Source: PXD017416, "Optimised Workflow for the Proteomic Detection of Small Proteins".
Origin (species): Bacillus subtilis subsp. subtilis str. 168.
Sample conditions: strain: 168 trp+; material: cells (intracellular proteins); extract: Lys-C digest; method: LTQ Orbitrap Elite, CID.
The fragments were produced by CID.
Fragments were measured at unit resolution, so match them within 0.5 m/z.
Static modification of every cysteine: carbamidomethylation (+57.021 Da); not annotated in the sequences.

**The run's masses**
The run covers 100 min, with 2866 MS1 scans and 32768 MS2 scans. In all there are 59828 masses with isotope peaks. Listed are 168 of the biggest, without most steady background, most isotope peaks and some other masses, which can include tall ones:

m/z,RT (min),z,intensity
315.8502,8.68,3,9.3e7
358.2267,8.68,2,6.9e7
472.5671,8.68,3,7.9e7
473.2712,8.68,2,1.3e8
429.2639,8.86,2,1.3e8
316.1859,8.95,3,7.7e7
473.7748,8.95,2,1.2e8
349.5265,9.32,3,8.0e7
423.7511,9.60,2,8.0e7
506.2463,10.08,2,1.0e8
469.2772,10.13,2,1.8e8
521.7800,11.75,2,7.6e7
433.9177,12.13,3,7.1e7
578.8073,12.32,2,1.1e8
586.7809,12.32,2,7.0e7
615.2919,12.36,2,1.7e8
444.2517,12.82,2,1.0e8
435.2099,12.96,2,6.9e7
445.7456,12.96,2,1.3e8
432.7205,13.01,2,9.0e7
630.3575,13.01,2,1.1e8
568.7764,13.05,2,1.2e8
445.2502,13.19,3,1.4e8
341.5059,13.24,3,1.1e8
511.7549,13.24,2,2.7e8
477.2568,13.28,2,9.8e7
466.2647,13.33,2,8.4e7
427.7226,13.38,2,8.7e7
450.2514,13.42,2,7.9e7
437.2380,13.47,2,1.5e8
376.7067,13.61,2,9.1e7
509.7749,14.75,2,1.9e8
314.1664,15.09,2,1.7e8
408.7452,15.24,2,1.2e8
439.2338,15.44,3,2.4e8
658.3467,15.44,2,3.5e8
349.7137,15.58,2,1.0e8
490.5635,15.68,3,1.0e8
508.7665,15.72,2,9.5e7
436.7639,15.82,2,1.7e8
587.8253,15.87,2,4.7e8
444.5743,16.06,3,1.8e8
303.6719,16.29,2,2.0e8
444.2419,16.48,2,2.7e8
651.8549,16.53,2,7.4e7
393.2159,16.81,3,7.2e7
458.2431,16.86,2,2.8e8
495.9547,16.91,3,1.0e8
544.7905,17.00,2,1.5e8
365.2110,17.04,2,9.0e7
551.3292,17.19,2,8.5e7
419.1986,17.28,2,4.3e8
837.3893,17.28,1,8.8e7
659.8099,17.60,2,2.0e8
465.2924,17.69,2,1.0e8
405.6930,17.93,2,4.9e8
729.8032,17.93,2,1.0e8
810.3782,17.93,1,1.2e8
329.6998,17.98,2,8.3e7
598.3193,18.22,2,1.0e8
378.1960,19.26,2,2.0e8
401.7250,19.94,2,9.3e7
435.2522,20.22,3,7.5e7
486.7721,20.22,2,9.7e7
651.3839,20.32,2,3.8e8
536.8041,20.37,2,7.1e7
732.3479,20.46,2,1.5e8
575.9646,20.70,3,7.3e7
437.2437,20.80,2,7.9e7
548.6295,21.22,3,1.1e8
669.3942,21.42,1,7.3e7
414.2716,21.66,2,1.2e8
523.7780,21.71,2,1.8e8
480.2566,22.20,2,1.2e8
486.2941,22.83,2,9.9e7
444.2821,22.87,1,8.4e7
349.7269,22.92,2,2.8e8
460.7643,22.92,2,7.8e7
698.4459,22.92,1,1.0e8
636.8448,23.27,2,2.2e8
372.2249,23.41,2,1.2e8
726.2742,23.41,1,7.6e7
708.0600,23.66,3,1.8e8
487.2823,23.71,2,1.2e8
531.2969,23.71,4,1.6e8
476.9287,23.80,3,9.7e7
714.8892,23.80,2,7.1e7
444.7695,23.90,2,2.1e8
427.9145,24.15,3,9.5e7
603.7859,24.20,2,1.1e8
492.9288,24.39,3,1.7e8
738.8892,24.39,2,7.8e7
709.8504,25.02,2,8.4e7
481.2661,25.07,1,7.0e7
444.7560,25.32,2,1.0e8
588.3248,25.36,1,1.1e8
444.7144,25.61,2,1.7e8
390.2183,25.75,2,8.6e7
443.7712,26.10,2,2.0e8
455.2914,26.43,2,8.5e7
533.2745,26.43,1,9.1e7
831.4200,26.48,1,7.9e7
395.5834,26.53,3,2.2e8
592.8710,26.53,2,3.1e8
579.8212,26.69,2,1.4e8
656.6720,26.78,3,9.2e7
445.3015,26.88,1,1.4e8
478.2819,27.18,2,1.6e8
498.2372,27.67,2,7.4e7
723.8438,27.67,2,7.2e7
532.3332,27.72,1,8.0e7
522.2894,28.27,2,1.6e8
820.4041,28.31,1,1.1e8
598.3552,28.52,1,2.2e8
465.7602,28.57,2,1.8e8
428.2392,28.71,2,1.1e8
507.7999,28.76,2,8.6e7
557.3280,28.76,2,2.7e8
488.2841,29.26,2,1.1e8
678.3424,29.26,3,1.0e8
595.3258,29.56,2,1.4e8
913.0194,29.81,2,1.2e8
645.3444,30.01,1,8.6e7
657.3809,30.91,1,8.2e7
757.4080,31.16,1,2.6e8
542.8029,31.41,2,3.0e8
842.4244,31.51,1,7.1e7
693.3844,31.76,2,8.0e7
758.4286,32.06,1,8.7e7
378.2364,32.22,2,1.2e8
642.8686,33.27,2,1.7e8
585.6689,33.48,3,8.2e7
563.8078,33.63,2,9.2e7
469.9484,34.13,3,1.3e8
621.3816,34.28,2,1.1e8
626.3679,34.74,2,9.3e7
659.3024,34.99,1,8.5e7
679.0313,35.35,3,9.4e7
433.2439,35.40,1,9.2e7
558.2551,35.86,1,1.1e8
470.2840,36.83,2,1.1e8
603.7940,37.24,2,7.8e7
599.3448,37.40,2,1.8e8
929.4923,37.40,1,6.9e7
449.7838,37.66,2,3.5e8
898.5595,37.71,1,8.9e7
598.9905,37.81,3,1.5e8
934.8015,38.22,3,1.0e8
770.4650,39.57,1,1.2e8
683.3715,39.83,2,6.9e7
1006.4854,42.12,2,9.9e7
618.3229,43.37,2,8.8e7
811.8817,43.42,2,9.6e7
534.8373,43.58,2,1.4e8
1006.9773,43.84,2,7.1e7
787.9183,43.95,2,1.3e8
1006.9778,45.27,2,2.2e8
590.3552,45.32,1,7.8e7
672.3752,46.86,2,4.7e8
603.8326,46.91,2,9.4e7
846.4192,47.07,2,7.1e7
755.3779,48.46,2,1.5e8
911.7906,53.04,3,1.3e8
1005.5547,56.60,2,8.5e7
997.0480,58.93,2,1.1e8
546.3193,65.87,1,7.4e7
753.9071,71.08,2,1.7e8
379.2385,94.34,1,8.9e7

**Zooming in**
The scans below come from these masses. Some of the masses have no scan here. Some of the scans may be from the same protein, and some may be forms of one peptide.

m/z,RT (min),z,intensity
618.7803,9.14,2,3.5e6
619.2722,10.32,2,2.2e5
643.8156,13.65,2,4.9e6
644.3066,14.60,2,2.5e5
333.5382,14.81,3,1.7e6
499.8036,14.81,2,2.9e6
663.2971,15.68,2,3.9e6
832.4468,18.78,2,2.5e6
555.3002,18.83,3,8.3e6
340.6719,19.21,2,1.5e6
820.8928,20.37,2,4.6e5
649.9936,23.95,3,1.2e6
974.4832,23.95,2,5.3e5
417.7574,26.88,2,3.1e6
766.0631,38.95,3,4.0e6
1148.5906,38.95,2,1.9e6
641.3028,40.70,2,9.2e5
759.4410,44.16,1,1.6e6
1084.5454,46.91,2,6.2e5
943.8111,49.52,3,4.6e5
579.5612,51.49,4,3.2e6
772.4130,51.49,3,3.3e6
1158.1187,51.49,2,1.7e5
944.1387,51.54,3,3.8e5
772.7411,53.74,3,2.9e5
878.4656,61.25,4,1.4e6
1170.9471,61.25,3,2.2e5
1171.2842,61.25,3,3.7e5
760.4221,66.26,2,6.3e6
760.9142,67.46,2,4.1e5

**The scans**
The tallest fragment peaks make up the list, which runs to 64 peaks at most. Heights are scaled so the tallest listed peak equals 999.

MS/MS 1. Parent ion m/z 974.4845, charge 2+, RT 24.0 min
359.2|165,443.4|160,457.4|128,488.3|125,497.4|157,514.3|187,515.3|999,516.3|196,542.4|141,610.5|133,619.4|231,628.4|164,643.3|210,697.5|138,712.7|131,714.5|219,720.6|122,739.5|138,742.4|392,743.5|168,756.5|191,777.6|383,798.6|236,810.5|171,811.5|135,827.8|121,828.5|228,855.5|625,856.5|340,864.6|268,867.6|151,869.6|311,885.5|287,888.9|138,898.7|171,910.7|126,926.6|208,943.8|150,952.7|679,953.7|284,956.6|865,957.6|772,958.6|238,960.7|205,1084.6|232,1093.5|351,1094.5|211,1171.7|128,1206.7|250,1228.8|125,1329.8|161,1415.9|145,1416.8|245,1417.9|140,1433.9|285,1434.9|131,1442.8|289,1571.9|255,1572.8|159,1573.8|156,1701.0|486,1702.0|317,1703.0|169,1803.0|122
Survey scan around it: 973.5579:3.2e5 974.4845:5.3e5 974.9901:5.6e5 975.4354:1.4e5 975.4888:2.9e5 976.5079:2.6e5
Candidate peptides:
  TARADQVIDNSGTLEETK (secure)
Peak annotations:
515.3: b5
855.5: b8
1701.0: b16
742.4: b7
777.6: y7
1093.5: y10
856.5: b8 isotope
1702.0: b16 isotope
1442.8: b14
1433.9: y13
864.6: y8
1571.9: b15
1206.7: y11
1416.8: y13-NH3
1084.6: b10
619.4: y5
714.5: a7
1094.5: y10 isotope
643.3: b6
516.3: b5 isotope
810.5: y15²⁺
743.5: b7 isotope
359.2: y3-H2O
1329.8: b13
1572.8: b15 isotope
497.4: b5-H2O
1417.9: y13-NH3 isotope
1434.9: y13 isotope
1171.7: b11
488.3: y4-H2O
1228.8: b12
720.6: y6

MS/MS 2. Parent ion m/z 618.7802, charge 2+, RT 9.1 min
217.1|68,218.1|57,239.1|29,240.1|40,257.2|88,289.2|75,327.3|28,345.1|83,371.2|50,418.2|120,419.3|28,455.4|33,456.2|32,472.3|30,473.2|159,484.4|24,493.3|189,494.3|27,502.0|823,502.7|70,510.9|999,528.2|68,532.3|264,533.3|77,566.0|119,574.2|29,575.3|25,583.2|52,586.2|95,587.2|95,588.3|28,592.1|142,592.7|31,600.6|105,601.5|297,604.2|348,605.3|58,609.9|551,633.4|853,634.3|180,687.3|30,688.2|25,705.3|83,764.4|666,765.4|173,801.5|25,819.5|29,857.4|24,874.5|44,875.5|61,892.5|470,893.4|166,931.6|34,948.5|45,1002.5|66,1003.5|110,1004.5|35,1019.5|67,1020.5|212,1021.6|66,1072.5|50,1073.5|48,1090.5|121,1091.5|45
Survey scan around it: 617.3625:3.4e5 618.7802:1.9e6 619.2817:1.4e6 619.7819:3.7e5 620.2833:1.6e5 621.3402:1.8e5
Candidate peptides:
  SEQQMTNEAAK (secure)
Peak annotations:
510.9: y9²⁺
633.4: y6
502.0: y9-H2O²⁺
764.4: y7
609.9: precursor-H2O²⁺
892.5: y8
604.2: b5
532.3: y5
1020.5: y9
634.3: y6 isotope
765.4: y7 isotope
893.4: y8 isotope
473.2: b4
1090.5: b10
418.2: y4
1003.5: y9-NH3
587.2: b5-NH3
586.2: b5-H2O
345.1: b3
705.3: b6
533.3: y5 isotope
289.2: y3
217.1: b2
1019.5: b9
1021.6: y9 isotope
875.5: y8-NH3
605.3: b5 isotope
1072.5: b10-H2O
1091.5: b10 isotope
948.5: b8
874.5: y8-H2O
1004.5: y9-NH3 isotope
455.4: b4-H2O
687.3: b6-H2O
819.5: b7
327.3: b3-H2O
419.3: y4 isotope
588.3: b5-NH3 isotope
801.5: b7-H2O

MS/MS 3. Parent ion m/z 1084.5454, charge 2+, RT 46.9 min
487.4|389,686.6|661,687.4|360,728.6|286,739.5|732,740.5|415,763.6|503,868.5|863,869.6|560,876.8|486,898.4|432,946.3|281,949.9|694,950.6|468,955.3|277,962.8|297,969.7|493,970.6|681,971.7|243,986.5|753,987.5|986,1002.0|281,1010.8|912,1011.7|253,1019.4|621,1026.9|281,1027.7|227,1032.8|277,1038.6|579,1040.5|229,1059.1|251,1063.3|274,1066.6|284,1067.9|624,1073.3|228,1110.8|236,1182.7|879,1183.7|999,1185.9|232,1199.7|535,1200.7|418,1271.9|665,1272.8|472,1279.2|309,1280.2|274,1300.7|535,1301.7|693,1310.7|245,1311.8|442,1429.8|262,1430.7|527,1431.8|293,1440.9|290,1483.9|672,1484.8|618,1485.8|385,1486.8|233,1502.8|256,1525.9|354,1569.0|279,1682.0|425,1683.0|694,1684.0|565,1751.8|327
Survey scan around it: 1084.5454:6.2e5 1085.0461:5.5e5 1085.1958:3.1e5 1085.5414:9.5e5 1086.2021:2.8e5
Candidate peptides:
  DIQRLIETGGVQEQNPEEL (secure)
Peak annotations:
1182.7: b11
868.5: b7
986.5: y8
739.5: b6
970.6: y17²⁺
869.6: b7 isotope
1199.7: y11
1300.7: y12
969.7: b8
1682.0: b15
1200.7: y11 isotope
740.5: b6 isotope
487.4: y4
1066.6: b10-NH3
1429.8: y13
1310.7: b12

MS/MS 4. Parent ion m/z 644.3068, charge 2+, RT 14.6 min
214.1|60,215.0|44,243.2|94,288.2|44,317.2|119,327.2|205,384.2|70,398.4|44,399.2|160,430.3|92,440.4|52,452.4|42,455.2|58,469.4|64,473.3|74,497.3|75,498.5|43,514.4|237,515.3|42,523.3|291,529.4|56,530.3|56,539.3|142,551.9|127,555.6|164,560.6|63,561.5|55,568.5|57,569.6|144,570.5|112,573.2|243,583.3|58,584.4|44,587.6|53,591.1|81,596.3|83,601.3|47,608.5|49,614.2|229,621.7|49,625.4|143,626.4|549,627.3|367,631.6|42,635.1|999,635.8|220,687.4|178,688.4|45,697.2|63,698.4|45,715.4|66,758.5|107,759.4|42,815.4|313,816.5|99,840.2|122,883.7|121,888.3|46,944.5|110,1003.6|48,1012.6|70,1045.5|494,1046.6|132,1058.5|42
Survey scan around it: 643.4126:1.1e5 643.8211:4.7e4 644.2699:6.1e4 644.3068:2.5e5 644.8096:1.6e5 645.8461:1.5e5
Candidate peptides:
  IETEGANPAEQ[Deamidated]K (secure)
Peak annotations:
635.1: precursor-H2O²⁺
1045.5: y10
815.4: y8
523.3: y10²⁺
514.4: y10-H2O²⁺
327.2: b3-NH3
687.4: y6
1046.6: y10 isotope
944.5: y9
758.5: y7
816.5: y8 isotope
243.2: b2
473.3: b4
1012.6: b10
715.4: b7
583.3: b6-H2O
455.2: b4-H2O
530.3: b5
601.3: b6
688.4: y6 isotope
759.4: y7 isotope

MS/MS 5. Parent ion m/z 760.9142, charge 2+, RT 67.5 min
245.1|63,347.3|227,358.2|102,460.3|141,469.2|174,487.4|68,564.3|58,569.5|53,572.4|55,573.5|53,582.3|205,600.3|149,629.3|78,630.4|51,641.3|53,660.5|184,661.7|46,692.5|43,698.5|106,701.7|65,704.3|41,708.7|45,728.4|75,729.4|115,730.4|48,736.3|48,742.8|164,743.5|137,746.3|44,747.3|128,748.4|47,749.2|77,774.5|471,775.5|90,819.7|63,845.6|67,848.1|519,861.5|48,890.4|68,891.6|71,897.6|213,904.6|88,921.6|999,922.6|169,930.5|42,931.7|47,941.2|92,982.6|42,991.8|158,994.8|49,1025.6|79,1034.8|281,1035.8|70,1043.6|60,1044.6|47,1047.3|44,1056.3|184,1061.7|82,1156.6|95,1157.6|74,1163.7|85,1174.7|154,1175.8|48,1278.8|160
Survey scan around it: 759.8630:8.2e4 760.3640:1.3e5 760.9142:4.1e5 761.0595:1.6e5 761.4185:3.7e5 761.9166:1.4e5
Candidate peptides:
  ELDQ[Deamidated]LFNSILSLK (secure)
Peak annotations:
921.6: y8
774.5: y7
1034.8: y9
347.3: y3
582.3: b5-H2O or y10²⁺
660.5: y6
469.2: b4-H2O
922.6: y8 isotope
1278.8: y11
1174.7: b10
600.3: b5
460.3: y4
747.3: b6
729.4: b6-H2O
358.2: b3
1156.6: b10-H2O
775.5: y7 isotope
904.6: y8-NH3
1163.7: y10
1061.7: b9
1035.8: y9 isotope
487.4: b4
1043.6: b9-H2O
572.4: a5
861.5: b7
1175.8: b10 isotope
748.4: b6 isotope
661.7: y6 isotope
930.5: b8-H2O

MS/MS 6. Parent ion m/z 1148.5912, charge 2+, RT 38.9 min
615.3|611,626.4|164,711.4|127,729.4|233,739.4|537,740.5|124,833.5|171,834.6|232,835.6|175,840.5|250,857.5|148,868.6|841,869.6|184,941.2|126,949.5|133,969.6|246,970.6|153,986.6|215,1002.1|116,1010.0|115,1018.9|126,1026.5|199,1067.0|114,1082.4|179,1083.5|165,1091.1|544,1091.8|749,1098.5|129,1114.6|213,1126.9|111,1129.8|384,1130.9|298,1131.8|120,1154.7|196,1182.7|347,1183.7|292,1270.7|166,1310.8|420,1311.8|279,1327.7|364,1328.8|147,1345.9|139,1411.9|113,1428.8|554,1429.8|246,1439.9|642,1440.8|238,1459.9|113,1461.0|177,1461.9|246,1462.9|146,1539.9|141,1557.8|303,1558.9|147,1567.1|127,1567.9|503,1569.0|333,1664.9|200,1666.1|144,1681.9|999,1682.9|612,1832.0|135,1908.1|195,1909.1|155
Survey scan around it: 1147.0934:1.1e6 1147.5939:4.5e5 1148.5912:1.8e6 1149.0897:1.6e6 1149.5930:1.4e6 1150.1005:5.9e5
Compared with scan 3, this peptide measures about 128.09 Da heavier. Shared peaks include scan 3's b6, b7, b8, b11, b12 and b15. Moved by the same mass: scan 3's y4 to 615.3 (y5 here), y8 to 1114.6 (y9 here), y11 to 1327.7 (y12 here), y12 to 1428.8 (y13 here), y13 to 1557.8 (y14 here).
Candidate peptides:
  DIQRLIETGGVQEQNPEELK (secure)
Peak annotations:
1681.9: b15
868.6: b7
1439.9: b13
1682.9: b15 isotope
615.3: y5
1428.8: y13
1091.1: y19²⁺
739.4: b6
1567.9: b14
1310.8: b12
1327.7: y12
1182.7: b11
1569.0: b14 isotope
1557.8: y14
1183.7: b11 isotope
1311.8: b12 isotope
840.5: a7
969.6: b8
1429.8: y13 isotope
1440.8: b13 isotope
729.4: y6
986.6: y8
1114.6: y9
1664.9: b15-NH3
1026.5: b9
1154.7: a11
1908.1: b17
869.6: b7 isotope
1270.7: y11
626.4: b5
1909.1: b17 isotope
857.5: y7
1558.9: y14 isotope
1328.8: y12 isotope
1666.1: b15-NH3 isotope
740.5: b6 isotope

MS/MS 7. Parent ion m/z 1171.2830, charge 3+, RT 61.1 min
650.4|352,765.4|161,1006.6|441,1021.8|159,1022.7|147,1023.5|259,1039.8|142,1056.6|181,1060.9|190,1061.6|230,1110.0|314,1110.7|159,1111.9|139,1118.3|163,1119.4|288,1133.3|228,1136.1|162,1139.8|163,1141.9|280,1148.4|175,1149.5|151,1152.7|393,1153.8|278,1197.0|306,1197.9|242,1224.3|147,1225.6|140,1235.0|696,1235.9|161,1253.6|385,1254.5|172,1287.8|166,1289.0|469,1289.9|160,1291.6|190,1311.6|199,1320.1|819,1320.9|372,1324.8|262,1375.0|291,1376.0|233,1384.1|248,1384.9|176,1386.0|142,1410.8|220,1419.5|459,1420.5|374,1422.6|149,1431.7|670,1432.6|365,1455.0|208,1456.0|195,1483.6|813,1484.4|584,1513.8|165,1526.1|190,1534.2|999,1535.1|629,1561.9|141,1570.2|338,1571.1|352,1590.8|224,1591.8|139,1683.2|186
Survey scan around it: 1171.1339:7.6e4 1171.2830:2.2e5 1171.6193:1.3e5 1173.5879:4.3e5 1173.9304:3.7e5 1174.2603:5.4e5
Candidate peptides:
  IAFITGAAQGIGEAVARTLASQ[Deamidated]GAHIAAVDYNPEK (probable)
Peak annotations:
1534.2: y31²⁺
1320.1: y26²⁺
1483.6: y30²⁺
1235.0: y24²⁺
1431.7: b30²⁺
1419.5: y28²⁺
1006.6: y9
1253.6: b26²⁺
650.4: y5
1570.2: b32²⁺
1110.0: y33³⁺
1197.0: b25²⁺
1324.8: b28²⁺
1023.5: y31³⁺
1384.1: y27²⁺
1590.8: y32²⁺
1291.6: y25²⁺
1513.8: y14
765.4: y6
1021.8: y19²⁺

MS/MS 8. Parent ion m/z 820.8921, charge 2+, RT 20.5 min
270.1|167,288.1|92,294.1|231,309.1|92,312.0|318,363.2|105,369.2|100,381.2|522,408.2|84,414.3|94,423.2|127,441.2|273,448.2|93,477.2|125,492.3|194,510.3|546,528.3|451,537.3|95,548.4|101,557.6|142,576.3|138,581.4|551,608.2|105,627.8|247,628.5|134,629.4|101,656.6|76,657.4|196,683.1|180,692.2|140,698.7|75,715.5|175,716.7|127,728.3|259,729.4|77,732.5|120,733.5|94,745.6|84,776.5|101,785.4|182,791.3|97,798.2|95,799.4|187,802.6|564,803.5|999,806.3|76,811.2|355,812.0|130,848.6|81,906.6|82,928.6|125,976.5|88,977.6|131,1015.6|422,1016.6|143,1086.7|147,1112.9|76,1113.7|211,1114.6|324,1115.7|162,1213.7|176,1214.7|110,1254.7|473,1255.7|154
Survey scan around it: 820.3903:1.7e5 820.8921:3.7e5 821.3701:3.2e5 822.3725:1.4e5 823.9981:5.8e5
Candidate peptides:
  Q[Deamidated]EQPAASEAAENPVAK (favoured)
  QEQ[Deamidated]PAASEAAENPVAK (outside chance)
The doubt is over which residue is modified.
Peak annotations (first sequence):
510.3: y5-H2O
1254.7: y13
528.3: y5
1015.6: y10
728.3: y7
627.8: y13²⁺
1113.7: b11
657.4: y6
799.4: y8
1255.7: y13 isotope
1086.7: y11
1016.6: y10 isotope
692.2: y14²⁺
928.6: y9
608.2: b6-H2O
369.2: b3-H2O
537.3: b5-H2O
414.3: y4
729.4: y7 isotope

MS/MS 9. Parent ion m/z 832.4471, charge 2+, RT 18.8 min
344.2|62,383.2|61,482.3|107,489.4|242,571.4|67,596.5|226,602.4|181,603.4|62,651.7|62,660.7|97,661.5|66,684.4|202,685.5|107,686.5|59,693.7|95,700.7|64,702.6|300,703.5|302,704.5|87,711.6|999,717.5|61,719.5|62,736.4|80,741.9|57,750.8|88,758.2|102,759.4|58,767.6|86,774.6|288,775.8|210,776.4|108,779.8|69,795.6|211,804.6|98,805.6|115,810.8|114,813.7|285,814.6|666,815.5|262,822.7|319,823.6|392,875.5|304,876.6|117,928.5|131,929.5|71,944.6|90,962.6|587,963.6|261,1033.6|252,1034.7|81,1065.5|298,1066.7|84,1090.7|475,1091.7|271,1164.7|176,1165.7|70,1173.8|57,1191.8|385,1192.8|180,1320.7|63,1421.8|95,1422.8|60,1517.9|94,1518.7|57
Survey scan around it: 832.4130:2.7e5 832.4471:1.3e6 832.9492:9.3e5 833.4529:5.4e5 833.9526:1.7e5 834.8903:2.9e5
Candidate peptides:
  IETETGASTATISRVK (secure)
Peak annotations:
711.6: y14²⁺
962.6: y9
1090.7: y11
823.6: precursor-H2O²⁺
1191.8: y12
875.5: y8
703.5: y6
702.6: b7 or y14-H2O²⁺
774.6: y7
1091.7: y11 isotope
963.6: y9 isotope
1033.6: y10
489.4: y4
596.5: y12²⁺
684.4: b7-H2O
602.4: y5
1192.8: y12 isotope
876.6: y8 isotope
1421.8: y14
1517.9: b15
944.6: y9-H2O
704.5: y6 isotope
1034.7: y10 isotope
1320.7: y13
344.2: b3
1422.8: y14 isotope
1173.8: y12-H2O

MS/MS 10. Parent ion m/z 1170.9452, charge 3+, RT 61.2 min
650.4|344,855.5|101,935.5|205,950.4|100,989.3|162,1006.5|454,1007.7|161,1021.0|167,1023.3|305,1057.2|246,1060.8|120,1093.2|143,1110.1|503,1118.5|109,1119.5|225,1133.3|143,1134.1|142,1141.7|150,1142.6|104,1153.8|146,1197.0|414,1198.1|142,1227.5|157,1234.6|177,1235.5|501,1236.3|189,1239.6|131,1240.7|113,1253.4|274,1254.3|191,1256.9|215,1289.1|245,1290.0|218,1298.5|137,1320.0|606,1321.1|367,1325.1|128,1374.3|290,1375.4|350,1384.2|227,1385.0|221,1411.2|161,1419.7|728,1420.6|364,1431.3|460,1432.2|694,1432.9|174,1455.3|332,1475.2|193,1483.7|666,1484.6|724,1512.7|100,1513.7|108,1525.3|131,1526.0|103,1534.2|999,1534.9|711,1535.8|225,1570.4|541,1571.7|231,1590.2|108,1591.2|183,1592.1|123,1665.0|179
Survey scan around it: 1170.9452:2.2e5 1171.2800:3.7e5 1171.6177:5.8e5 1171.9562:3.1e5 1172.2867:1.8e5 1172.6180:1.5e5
Compared with scan 7, the neutral mass is about 1.01 Da lighter. Recurring here: that scan's y5, y9, y24²⁺, y26²⁺, y28²⁺, y30²⁺, y31²⁺ and y31³⁺.
Candidate peptides:
  IAFITGAAQGIGEAVARTLASQGAHIAAVDYNPEK (probable)
Peak annotations:
1534.2: y31²⁺
1419.7: y28²⁺
1483.7: y30²⁺
1320.0: y26²⁺
1431.3: b30²⁺
1006.5: y9
1197.0: b25²⁺
650.4: y5
1023.3: y31³⁺
1253.4: b26²⁺
1289.1: b27²⁺
1119.5: y10
1256.9: y11
935.5: y8
1234.6: y24²⁺
1021.0: y19²⁺
989.3: y30³⁺ or y9-NH3
1007.7: y9 isotope
1141.7: y22²⁺
1239.6: y11-NH3
1060.8: y32³⁺
1240.7: y11-NH3 isotope
1513.7: y14 isotope
1590.2: y32²⁺
1512.7: y14

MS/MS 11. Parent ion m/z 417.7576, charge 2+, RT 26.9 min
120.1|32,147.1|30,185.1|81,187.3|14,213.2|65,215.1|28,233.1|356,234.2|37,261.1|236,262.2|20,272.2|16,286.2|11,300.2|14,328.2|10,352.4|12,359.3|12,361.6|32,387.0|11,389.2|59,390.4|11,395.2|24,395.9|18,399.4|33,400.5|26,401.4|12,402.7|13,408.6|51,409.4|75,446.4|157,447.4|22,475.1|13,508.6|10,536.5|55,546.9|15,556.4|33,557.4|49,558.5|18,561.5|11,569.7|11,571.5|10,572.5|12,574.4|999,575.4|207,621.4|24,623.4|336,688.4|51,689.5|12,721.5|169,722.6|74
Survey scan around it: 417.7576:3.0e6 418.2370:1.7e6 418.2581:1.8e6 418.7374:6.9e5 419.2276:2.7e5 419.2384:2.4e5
Candidate peptides:
  IFGKELK (uncertain)
  LFQSIVK (outside chance)
More than one sequence is compatible with the scan.
Peak annotations (first sequence):
574.4: y5
233.1: a2
261.1: b2
721.5: y6
446.4: b4
722.6: y6 isotope
389.2: y3
688.4: b6
556.4: y5-H2O
120.1: imm F
147.1: y1
447.4: b4 isotope
689.5: b6 isotope
390.4: y3 isotope

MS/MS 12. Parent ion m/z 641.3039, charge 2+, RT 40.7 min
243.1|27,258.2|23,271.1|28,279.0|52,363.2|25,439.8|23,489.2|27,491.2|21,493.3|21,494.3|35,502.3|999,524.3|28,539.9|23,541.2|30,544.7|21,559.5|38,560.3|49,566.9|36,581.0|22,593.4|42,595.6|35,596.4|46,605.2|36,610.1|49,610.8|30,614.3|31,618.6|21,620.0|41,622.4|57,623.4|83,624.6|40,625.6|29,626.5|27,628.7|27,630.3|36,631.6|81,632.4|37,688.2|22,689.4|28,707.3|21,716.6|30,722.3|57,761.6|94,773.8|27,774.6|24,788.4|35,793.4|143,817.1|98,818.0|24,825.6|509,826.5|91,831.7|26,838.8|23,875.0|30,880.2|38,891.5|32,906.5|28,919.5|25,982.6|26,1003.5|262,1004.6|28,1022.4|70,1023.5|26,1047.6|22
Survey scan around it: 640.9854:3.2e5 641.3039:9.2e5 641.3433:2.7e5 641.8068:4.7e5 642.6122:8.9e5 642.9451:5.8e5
Candidate peptides:
  YDPIAEVMTDK (secure)
Peak annotations:
502.3: y9²⁺
1003.5: y9
793.4: y7
722.3: y6
279.0: b2
560.3: b5
788.4: b7
494.3: y4
891.5: a8
689.4: b6
1004.6: y9 isotope
906.5: y8
489.2: b4
919.5: b8
363.2: y3

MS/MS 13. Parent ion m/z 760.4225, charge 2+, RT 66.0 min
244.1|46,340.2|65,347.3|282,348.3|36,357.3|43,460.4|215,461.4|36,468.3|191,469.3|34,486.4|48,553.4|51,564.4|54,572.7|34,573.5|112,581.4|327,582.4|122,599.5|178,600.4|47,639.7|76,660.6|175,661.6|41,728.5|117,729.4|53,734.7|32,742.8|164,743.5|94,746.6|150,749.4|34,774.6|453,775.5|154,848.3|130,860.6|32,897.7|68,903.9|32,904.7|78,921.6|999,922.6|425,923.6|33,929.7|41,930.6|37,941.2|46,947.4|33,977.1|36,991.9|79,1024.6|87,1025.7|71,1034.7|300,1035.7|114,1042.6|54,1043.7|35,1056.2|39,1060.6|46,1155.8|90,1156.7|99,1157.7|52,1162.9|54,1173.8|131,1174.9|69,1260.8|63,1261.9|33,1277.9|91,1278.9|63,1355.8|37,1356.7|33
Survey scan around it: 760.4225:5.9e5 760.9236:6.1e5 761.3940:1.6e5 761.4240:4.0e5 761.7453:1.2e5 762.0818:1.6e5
Compared with scan 5, this peptide measures about 0.98 Da lighter. Recurring here: that scan's y3, y4, y6, y7, y8 and y9.
Candidate peptides:
  ELDQLFNSILSLK (secure)
Peak annotations:
921.6: y8
774.6: y7
922.6: y8 isotope
581.4: b5-H2O
1034.7: y9
347.3: y3
460.4: y4
468.3: b4-H2O
599.5: b5
660.6: y6
775.5: y7 isotope
746.6: b6
1173.8: b10
728.5: b6-H2O
1035.7: y9 isotope
573.5: y5
1156.7: b10-NH3
1277.9: y11
1155.8: b10-H2O
904.7: y8-NH3
1174.9: b10 isotope
340.2: b3-H2O
1278.9: y11 isotope
1042.6: b9-H2O
1162.9: y10
1157.7: b10-NH3 isotope
486.4: b4
600.4: b5 isotope
1060.6: b9
929.7: b8-H2O
661.6: y6 isotope
1355.8: b12-H2O
947.4: b8
860.6: b7

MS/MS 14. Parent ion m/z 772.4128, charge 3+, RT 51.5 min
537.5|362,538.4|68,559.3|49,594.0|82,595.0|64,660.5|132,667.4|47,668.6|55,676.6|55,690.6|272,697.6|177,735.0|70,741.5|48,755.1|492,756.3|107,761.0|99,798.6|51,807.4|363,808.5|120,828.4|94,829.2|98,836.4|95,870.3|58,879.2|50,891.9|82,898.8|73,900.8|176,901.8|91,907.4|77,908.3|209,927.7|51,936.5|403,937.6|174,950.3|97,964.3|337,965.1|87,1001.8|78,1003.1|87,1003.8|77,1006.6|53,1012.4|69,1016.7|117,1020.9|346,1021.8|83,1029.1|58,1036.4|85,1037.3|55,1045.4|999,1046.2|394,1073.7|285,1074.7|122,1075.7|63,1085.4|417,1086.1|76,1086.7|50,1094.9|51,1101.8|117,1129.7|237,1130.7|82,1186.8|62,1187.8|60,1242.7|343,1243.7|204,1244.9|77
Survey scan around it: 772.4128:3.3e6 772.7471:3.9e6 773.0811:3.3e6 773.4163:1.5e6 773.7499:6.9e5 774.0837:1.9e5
Candidate peptides:
  LLSSDERQSIIHEFTGLLEK (secure)
Peak annotations:
1045.4: y18²⁺
755.1: b13²⁺
1085.4: b19²⁺
936.5: y8
807.4: y7
537.5: y9²⁺
1020.9: b18²⁺
1242.7: b11
964.3: b17²⁺
1073.7: y9
690.6: b12²⁺
1129.7: b10
1243.7: b11 isotope
900.8: y15²⁺
937.6: y8 isotope
660.5: y6
1074.7: y9 isotope
808.5: y7 isotope
1101.8: y19²⁺
1016.7: b9
836.4: y14²⁺
828.4: b14²⁺
1130.7: b10 isotope
594.0: y10²⁺
1001.8: y17²⁺
1186.8: y10
879.2: b15²⁺
559.3: y5

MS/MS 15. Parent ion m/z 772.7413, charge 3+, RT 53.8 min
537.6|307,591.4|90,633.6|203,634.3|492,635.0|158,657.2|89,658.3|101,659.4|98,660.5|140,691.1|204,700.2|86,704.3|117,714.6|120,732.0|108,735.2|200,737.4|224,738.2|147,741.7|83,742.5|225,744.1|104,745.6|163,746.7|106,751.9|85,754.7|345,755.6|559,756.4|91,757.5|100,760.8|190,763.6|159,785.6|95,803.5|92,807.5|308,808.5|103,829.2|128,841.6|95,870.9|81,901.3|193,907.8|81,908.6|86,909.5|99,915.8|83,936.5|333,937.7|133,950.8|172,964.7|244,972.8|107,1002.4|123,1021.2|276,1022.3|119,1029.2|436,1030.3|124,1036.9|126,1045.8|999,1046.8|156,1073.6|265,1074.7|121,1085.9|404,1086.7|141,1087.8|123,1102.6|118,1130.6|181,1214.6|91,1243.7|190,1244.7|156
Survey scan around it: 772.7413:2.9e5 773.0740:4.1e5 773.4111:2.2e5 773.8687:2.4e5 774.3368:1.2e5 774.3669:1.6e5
Compared with scan 14, the neutral mass is about 0.99 Da heavier. Recurring here: scan 14's b18²⁺, b19²⁺, y6, y7, y8, y9, y9²⁺ and y18²⁺.
Candidate peptides:
  LLSSDERQ[Deamidated]SIIHEFTGLLEK (probable)
Peak annotations:
1045.8: y18²⁺
755.6: b13²⁺
1085.9: b19²⁺
936.5: y8
807.5: y7
537.6: y9²⁺
1021.2: b18²⁺
1073.6: y9
964.7: b17²⁺
691.1: b12²⁺
1243.7: b11
1130.6: b10
1244.7: b11 isotope
660.5: y6
937.7: y8 isotope
829.2: b14²⁺
1074.7: y9 isotope
808.5: y7 isotope

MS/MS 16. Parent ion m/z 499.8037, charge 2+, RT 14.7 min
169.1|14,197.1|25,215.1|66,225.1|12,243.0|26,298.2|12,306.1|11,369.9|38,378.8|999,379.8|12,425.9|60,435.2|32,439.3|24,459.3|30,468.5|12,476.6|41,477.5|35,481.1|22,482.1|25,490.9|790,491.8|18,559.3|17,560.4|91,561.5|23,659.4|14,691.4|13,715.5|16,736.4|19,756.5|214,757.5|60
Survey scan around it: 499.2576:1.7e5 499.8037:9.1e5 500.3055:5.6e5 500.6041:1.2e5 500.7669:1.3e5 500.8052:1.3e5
Candidate peptides:
  EIPVTGVRK (secure)
Peak annotations:
378.8: y7²⁺
490.9: precursor-H2O²⁺
756.5: y7
560.4: y5
215.1: a2
757.5: y7 isotope
369.9: y7-H2O²⁺
435.2: y8²⁺
459.3: y4
243.0: b2
439.3: b4
561.5: y5 isotope

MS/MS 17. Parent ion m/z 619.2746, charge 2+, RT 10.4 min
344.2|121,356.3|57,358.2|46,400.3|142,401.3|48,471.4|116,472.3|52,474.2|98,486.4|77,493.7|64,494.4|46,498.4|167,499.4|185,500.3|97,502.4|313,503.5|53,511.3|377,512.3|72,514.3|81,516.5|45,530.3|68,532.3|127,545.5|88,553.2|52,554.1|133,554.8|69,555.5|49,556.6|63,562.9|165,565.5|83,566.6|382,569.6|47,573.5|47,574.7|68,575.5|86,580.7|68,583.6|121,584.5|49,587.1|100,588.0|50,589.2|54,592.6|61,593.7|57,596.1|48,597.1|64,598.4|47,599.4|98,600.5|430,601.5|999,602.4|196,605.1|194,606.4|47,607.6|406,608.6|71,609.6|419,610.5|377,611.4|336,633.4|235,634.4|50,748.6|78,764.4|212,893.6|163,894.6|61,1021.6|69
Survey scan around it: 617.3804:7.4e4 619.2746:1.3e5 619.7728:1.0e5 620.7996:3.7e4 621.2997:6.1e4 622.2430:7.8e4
Relative to scan 2, this peptide measures about 0.99 Da heavier. Shared peaks include that scan's y5, y6, y7 and y9²⁺.
Candidate peptides:
  SEQQ[Deamidated]MTNEAAK (probable)
  SEQ[Deamidated]QMTNEAAK (outside chance)
The doubt is over which residue is modified.
Peak annotations (first sequence):
511.3: y9²⁺
633.4: y6
764.4: y7
605.1: b5
893.6: y8
400.3: y4-H2O
532.3: y5
474.2: b4
514.3: y5-H2O
1021.6: y9
894.6: y8 isotope
634.4: y6 isotope

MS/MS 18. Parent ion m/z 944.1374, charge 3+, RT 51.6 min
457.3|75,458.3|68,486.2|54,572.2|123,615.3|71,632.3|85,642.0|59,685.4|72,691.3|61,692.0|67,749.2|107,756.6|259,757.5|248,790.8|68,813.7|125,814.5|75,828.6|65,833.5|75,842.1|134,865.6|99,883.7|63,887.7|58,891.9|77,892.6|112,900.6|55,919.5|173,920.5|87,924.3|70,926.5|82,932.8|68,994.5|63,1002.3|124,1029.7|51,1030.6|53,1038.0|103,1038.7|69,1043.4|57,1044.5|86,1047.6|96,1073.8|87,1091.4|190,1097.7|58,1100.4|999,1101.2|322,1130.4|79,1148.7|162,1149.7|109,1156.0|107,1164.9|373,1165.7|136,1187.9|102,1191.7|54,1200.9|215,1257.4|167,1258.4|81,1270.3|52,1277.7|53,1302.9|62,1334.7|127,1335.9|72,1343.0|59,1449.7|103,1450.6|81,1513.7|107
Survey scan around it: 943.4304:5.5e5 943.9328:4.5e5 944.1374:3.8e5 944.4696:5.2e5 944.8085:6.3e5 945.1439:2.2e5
Candidate peptides:
  LGFNAEPVRLGQVN[Deamidated]GETQYALDYFK (probable)
Peak annotations:
1100.4: y19²⁺
1164.9: y20²⁺
756.6: y6
919.5: y7
1257.4: y22²⁺
1148.7: y9
842.1: b16²⁺
1334.7: y11
1002.3: y17²⁺
892.6: b17²⁺
1149.7: y9 isotope
749.2: b14²⁺
1038.0: b19²⁺
1449.7: y12
1187.9: b22²⁺
1047.6: y8
920.5: y7 isotope
1073.8: b20²⁺
632.3: b6
1450.6: y12 isotope
457.3: y3
685.4: y5
615.3: b6-NH3
828.6: b8
642.0: b12²⁺
1343.0: b24²⁺
1097.7: b10
1277.7: y10
1030.6: y8-NH3

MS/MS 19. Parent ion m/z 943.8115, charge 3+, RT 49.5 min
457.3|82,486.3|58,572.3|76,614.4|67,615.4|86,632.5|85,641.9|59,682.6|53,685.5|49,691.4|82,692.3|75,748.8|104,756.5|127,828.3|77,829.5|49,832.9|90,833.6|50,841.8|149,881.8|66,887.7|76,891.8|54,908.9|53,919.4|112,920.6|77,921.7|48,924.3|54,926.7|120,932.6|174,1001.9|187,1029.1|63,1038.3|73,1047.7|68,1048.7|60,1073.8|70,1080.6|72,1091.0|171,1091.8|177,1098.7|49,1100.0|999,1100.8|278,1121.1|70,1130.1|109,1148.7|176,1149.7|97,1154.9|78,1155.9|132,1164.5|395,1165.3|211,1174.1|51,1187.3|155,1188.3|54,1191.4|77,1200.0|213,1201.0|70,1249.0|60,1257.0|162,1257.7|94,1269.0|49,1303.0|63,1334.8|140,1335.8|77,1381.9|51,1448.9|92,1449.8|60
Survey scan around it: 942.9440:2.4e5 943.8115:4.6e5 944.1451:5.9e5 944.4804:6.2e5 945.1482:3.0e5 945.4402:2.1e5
Relative to scan 18, the neutral mass is about 0.98 Da lighter. Shared peaks include scan 18's y6, y8, y9, y11, y17²⁺, y19²⁺, y20²⁺ and y22²⁺.
Candidate peptides:
  LGFNAEPVRLGQVNGETQYALDYFK (secure)
Peak annotations:
1100.0: y19²⁺
1164.5: y20²⁺
1200.0: y21²⁺
1001.9: y17²⁺
1148.7: y9
1257.0: y22²⁺
1187.3: b22²⁺
841.8: b16²⁺
1334.8: y11
756.5: y6
1130.1: b21²⁺
748.8: b14²⁺
1149.7: y9 isotope
1448.9: y12
615.4: b6-NH3
632.5: b6
691.4: b13²⁺
457.3: y3
1154.9: b11
1335.8: y11 isotope
572.3: y4
1047.7: y8
614.4: b6-H2O
1449.8: y12 isotope
486.3: b5-NH3
682.6: b13-H2O²⁺
1381.9: b13
685.5: y5
1269.0: b23²⁺

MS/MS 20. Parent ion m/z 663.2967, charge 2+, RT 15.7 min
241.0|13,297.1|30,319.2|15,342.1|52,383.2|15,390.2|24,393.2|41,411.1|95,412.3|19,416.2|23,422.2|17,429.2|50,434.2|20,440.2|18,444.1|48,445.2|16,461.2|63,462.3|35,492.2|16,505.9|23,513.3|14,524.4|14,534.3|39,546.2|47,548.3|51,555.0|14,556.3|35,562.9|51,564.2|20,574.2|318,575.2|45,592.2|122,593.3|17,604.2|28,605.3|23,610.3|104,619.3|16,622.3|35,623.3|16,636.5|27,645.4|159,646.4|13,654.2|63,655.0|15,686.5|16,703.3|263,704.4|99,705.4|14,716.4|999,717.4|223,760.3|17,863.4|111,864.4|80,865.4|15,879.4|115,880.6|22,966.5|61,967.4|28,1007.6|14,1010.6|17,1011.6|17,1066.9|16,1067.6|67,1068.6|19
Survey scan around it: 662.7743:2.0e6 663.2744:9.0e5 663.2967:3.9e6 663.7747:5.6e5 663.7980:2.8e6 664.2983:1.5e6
Candidate peptides:
  EETSYPASAAGDK (secure)
Peak annotations:
716.4: y8
717.4: y8 isotope
592.2: b5-H2O
879.4: y9
610.3: b5
1067.6: y11
461.2: y5
966.5: y10
342.1: b3-H2O
548.3: y6
429.2: b4-H2O
444.1: y5-NH3
534.3: y11²⁺
967.4: y10 isotope
390.2: y4
880.6: y9 isotope
1068.6: y11 isotope
593.3: b5-H2O isotope
445.2: y5-NH3 isotope
319.2: y3

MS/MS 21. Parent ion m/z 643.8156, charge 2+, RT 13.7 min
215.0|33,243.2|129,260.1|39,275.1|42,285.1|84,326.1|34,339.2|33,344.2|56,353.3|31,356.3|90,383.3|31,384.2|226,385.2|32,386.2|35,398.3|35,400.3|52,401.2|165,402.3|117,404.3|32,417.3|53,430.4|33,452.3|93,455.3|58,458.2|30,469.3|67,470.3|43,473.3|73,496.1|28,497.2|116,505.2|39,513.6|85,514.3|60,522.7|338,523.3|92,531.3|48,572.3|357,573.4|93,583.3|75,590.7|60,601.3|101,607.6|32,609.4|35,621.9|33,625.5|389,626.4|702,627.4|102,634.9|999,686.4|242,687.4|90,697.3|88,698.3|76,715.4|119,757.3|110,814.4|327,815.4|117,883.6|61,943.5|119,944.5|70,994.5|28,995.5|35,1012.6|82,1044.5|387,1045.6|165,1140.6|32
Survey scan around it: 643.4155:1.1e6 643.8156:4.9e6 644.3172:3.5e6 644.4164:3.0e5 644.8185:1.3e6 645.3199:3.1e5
Relative to scan 4, this peptide measures about 0.98 Da lighter. The peaks in common include that scan's b2, b4, b6, b7 and b10.
Candidate peptides:
  IETEGANPAEQK (secure)
Peak annotations:
634.9: precursor-H2O²⁺
1044.5: y10
572.3: y5
522.7: y10²⁺
814.4: y8
686.4: y6
1045.6: y10 isotope
243.2: b2
715.4: b7
943.5: y9
815.4: y8 isotope
757.3: y7
601.3: b6
573.4: y5 isotope
687.4: y6 isotope
697.3: b7-H2O
1012.6: b10
583.3: b6-H2O
473.3: b4
944.5: y9 isotope
455.3: b4-H2O
344.2: b3
275.1: y2
386.2: y3-H2O
995.5: b10-NH3
326.1: b3-H2O
215.0: a2
1140.6: b11
404.3: y3
458.2: y4-NH3
994.5: b10-H2O

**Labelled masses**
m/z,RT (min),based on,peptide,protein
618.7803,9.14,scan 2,SEQQMTNEAAK,chdC
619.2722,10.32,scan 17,SEQQ[Deamidated]MTNEAAK (site uncertain),chdC
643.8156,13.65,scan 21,IETEGANPAEQK,bfmBB
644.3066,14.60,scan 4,IETEGANPAEQ[Deamidated]K,bfmBB
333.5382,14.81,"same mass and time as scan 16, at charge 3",EIPVTGVRK,bfmBB
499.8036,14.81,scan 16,EIPVTGVRK,bfmBB
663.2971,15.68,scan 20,EETSYPASAAGDK,bfmBB
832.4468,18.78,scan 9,IETETGASTATISRVK,yerC
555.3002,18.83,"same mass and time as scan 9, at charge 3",IETETGASTATISRVK,yerC
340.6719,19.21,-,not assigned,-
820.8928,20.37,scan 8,Q[Deamidated]EQPAASEAAENPVAK (site uncertain),bfmBB
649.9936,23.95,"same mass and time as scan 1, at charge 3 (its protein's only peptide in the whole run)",TARADQVIDNSGTLEETK,coaE (rests on one peptide)
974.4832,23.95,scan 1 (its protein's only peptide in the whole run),TARADQVIDNSGTLEETK,coaE (rests on one peptide)
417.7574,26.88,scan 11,IFGKELK (uncertain),-
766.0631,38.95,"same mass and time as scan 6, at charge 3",DIQRLIETGGVQEQNPEELK,bfmBB
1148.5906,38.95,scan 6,DIQRLIETGGVQEQNPEELK,bfmBB
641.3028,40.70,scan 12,YDPIAEVMTDK,bfmBB
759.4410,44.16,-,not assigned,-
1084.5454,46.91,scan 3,DIQRLIETGGVQEQNPEEL,bfmBB
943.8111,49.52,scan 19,LGFNAEPVRLGQVNGETQYALDYFK,ppaC
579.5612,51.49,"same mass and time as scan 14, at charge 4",LLSSDERQSIIHEFTGLLEK,chdC
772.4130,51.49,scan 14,LLSSDERQSIIHEFTGLLEK,chdC
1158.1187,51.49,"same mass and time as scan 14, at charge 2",LLSSDERQSIIHEFTGLLEK,chdC
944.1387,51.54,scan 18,LGFNAEPVRLGQVN[Deamidated]GETQYALDYFK,ppaC
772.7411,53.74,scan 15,LLSSDERQ[Deamidated]SIIHEFTGLLEK,chdC
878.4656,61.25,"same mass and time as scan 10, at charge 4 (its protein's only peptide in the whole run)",IAFITGAAQGIGEAVARTLASQGAHIAAVDYNPEK,dhbA (rests on one peptide)
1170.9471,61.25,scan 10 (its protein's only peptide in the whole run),IAFITGAAQGIGEAVARTLASQGAHIAAVDYNPEK,dhbA (rests on one peptide)
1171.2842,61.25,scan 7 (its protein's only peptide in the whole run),IAFITGAAQGIGEAVARTLASQ[Deamidated]GAHIAAVDYNPEK,dhbA (rests on one peptide)
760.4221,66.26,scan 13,ELDQLFNSILSLK,yerC
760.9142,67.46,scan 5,ELDQ[Deamidated]LFNSILSLK,yerC

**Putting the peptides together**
- Scans 2, 14, 15 and 17: 2 peptides of Coproheme decarboxylase (chdC, P39645). These scans cover residues 2-12 and 33-52 of its 254 residues.
- Scans 3, 4, 6, 8, 12, 16, 20 and 21: 7 peptides of Lipoamide acyltransferase component of branched-chain alpha-keto acid dehydrogenase complex (bfmBB, P37942). These scans cover residues 34-44, 77-104, 148-167 and 183-204 of its 424 residues.
- Scans 5, 9 and 13: 2 peptides of Uncharacterized protein YerC (yerC, Q7BVT7). These scans cover residues 10-22 and 62-77 of its 104 residues.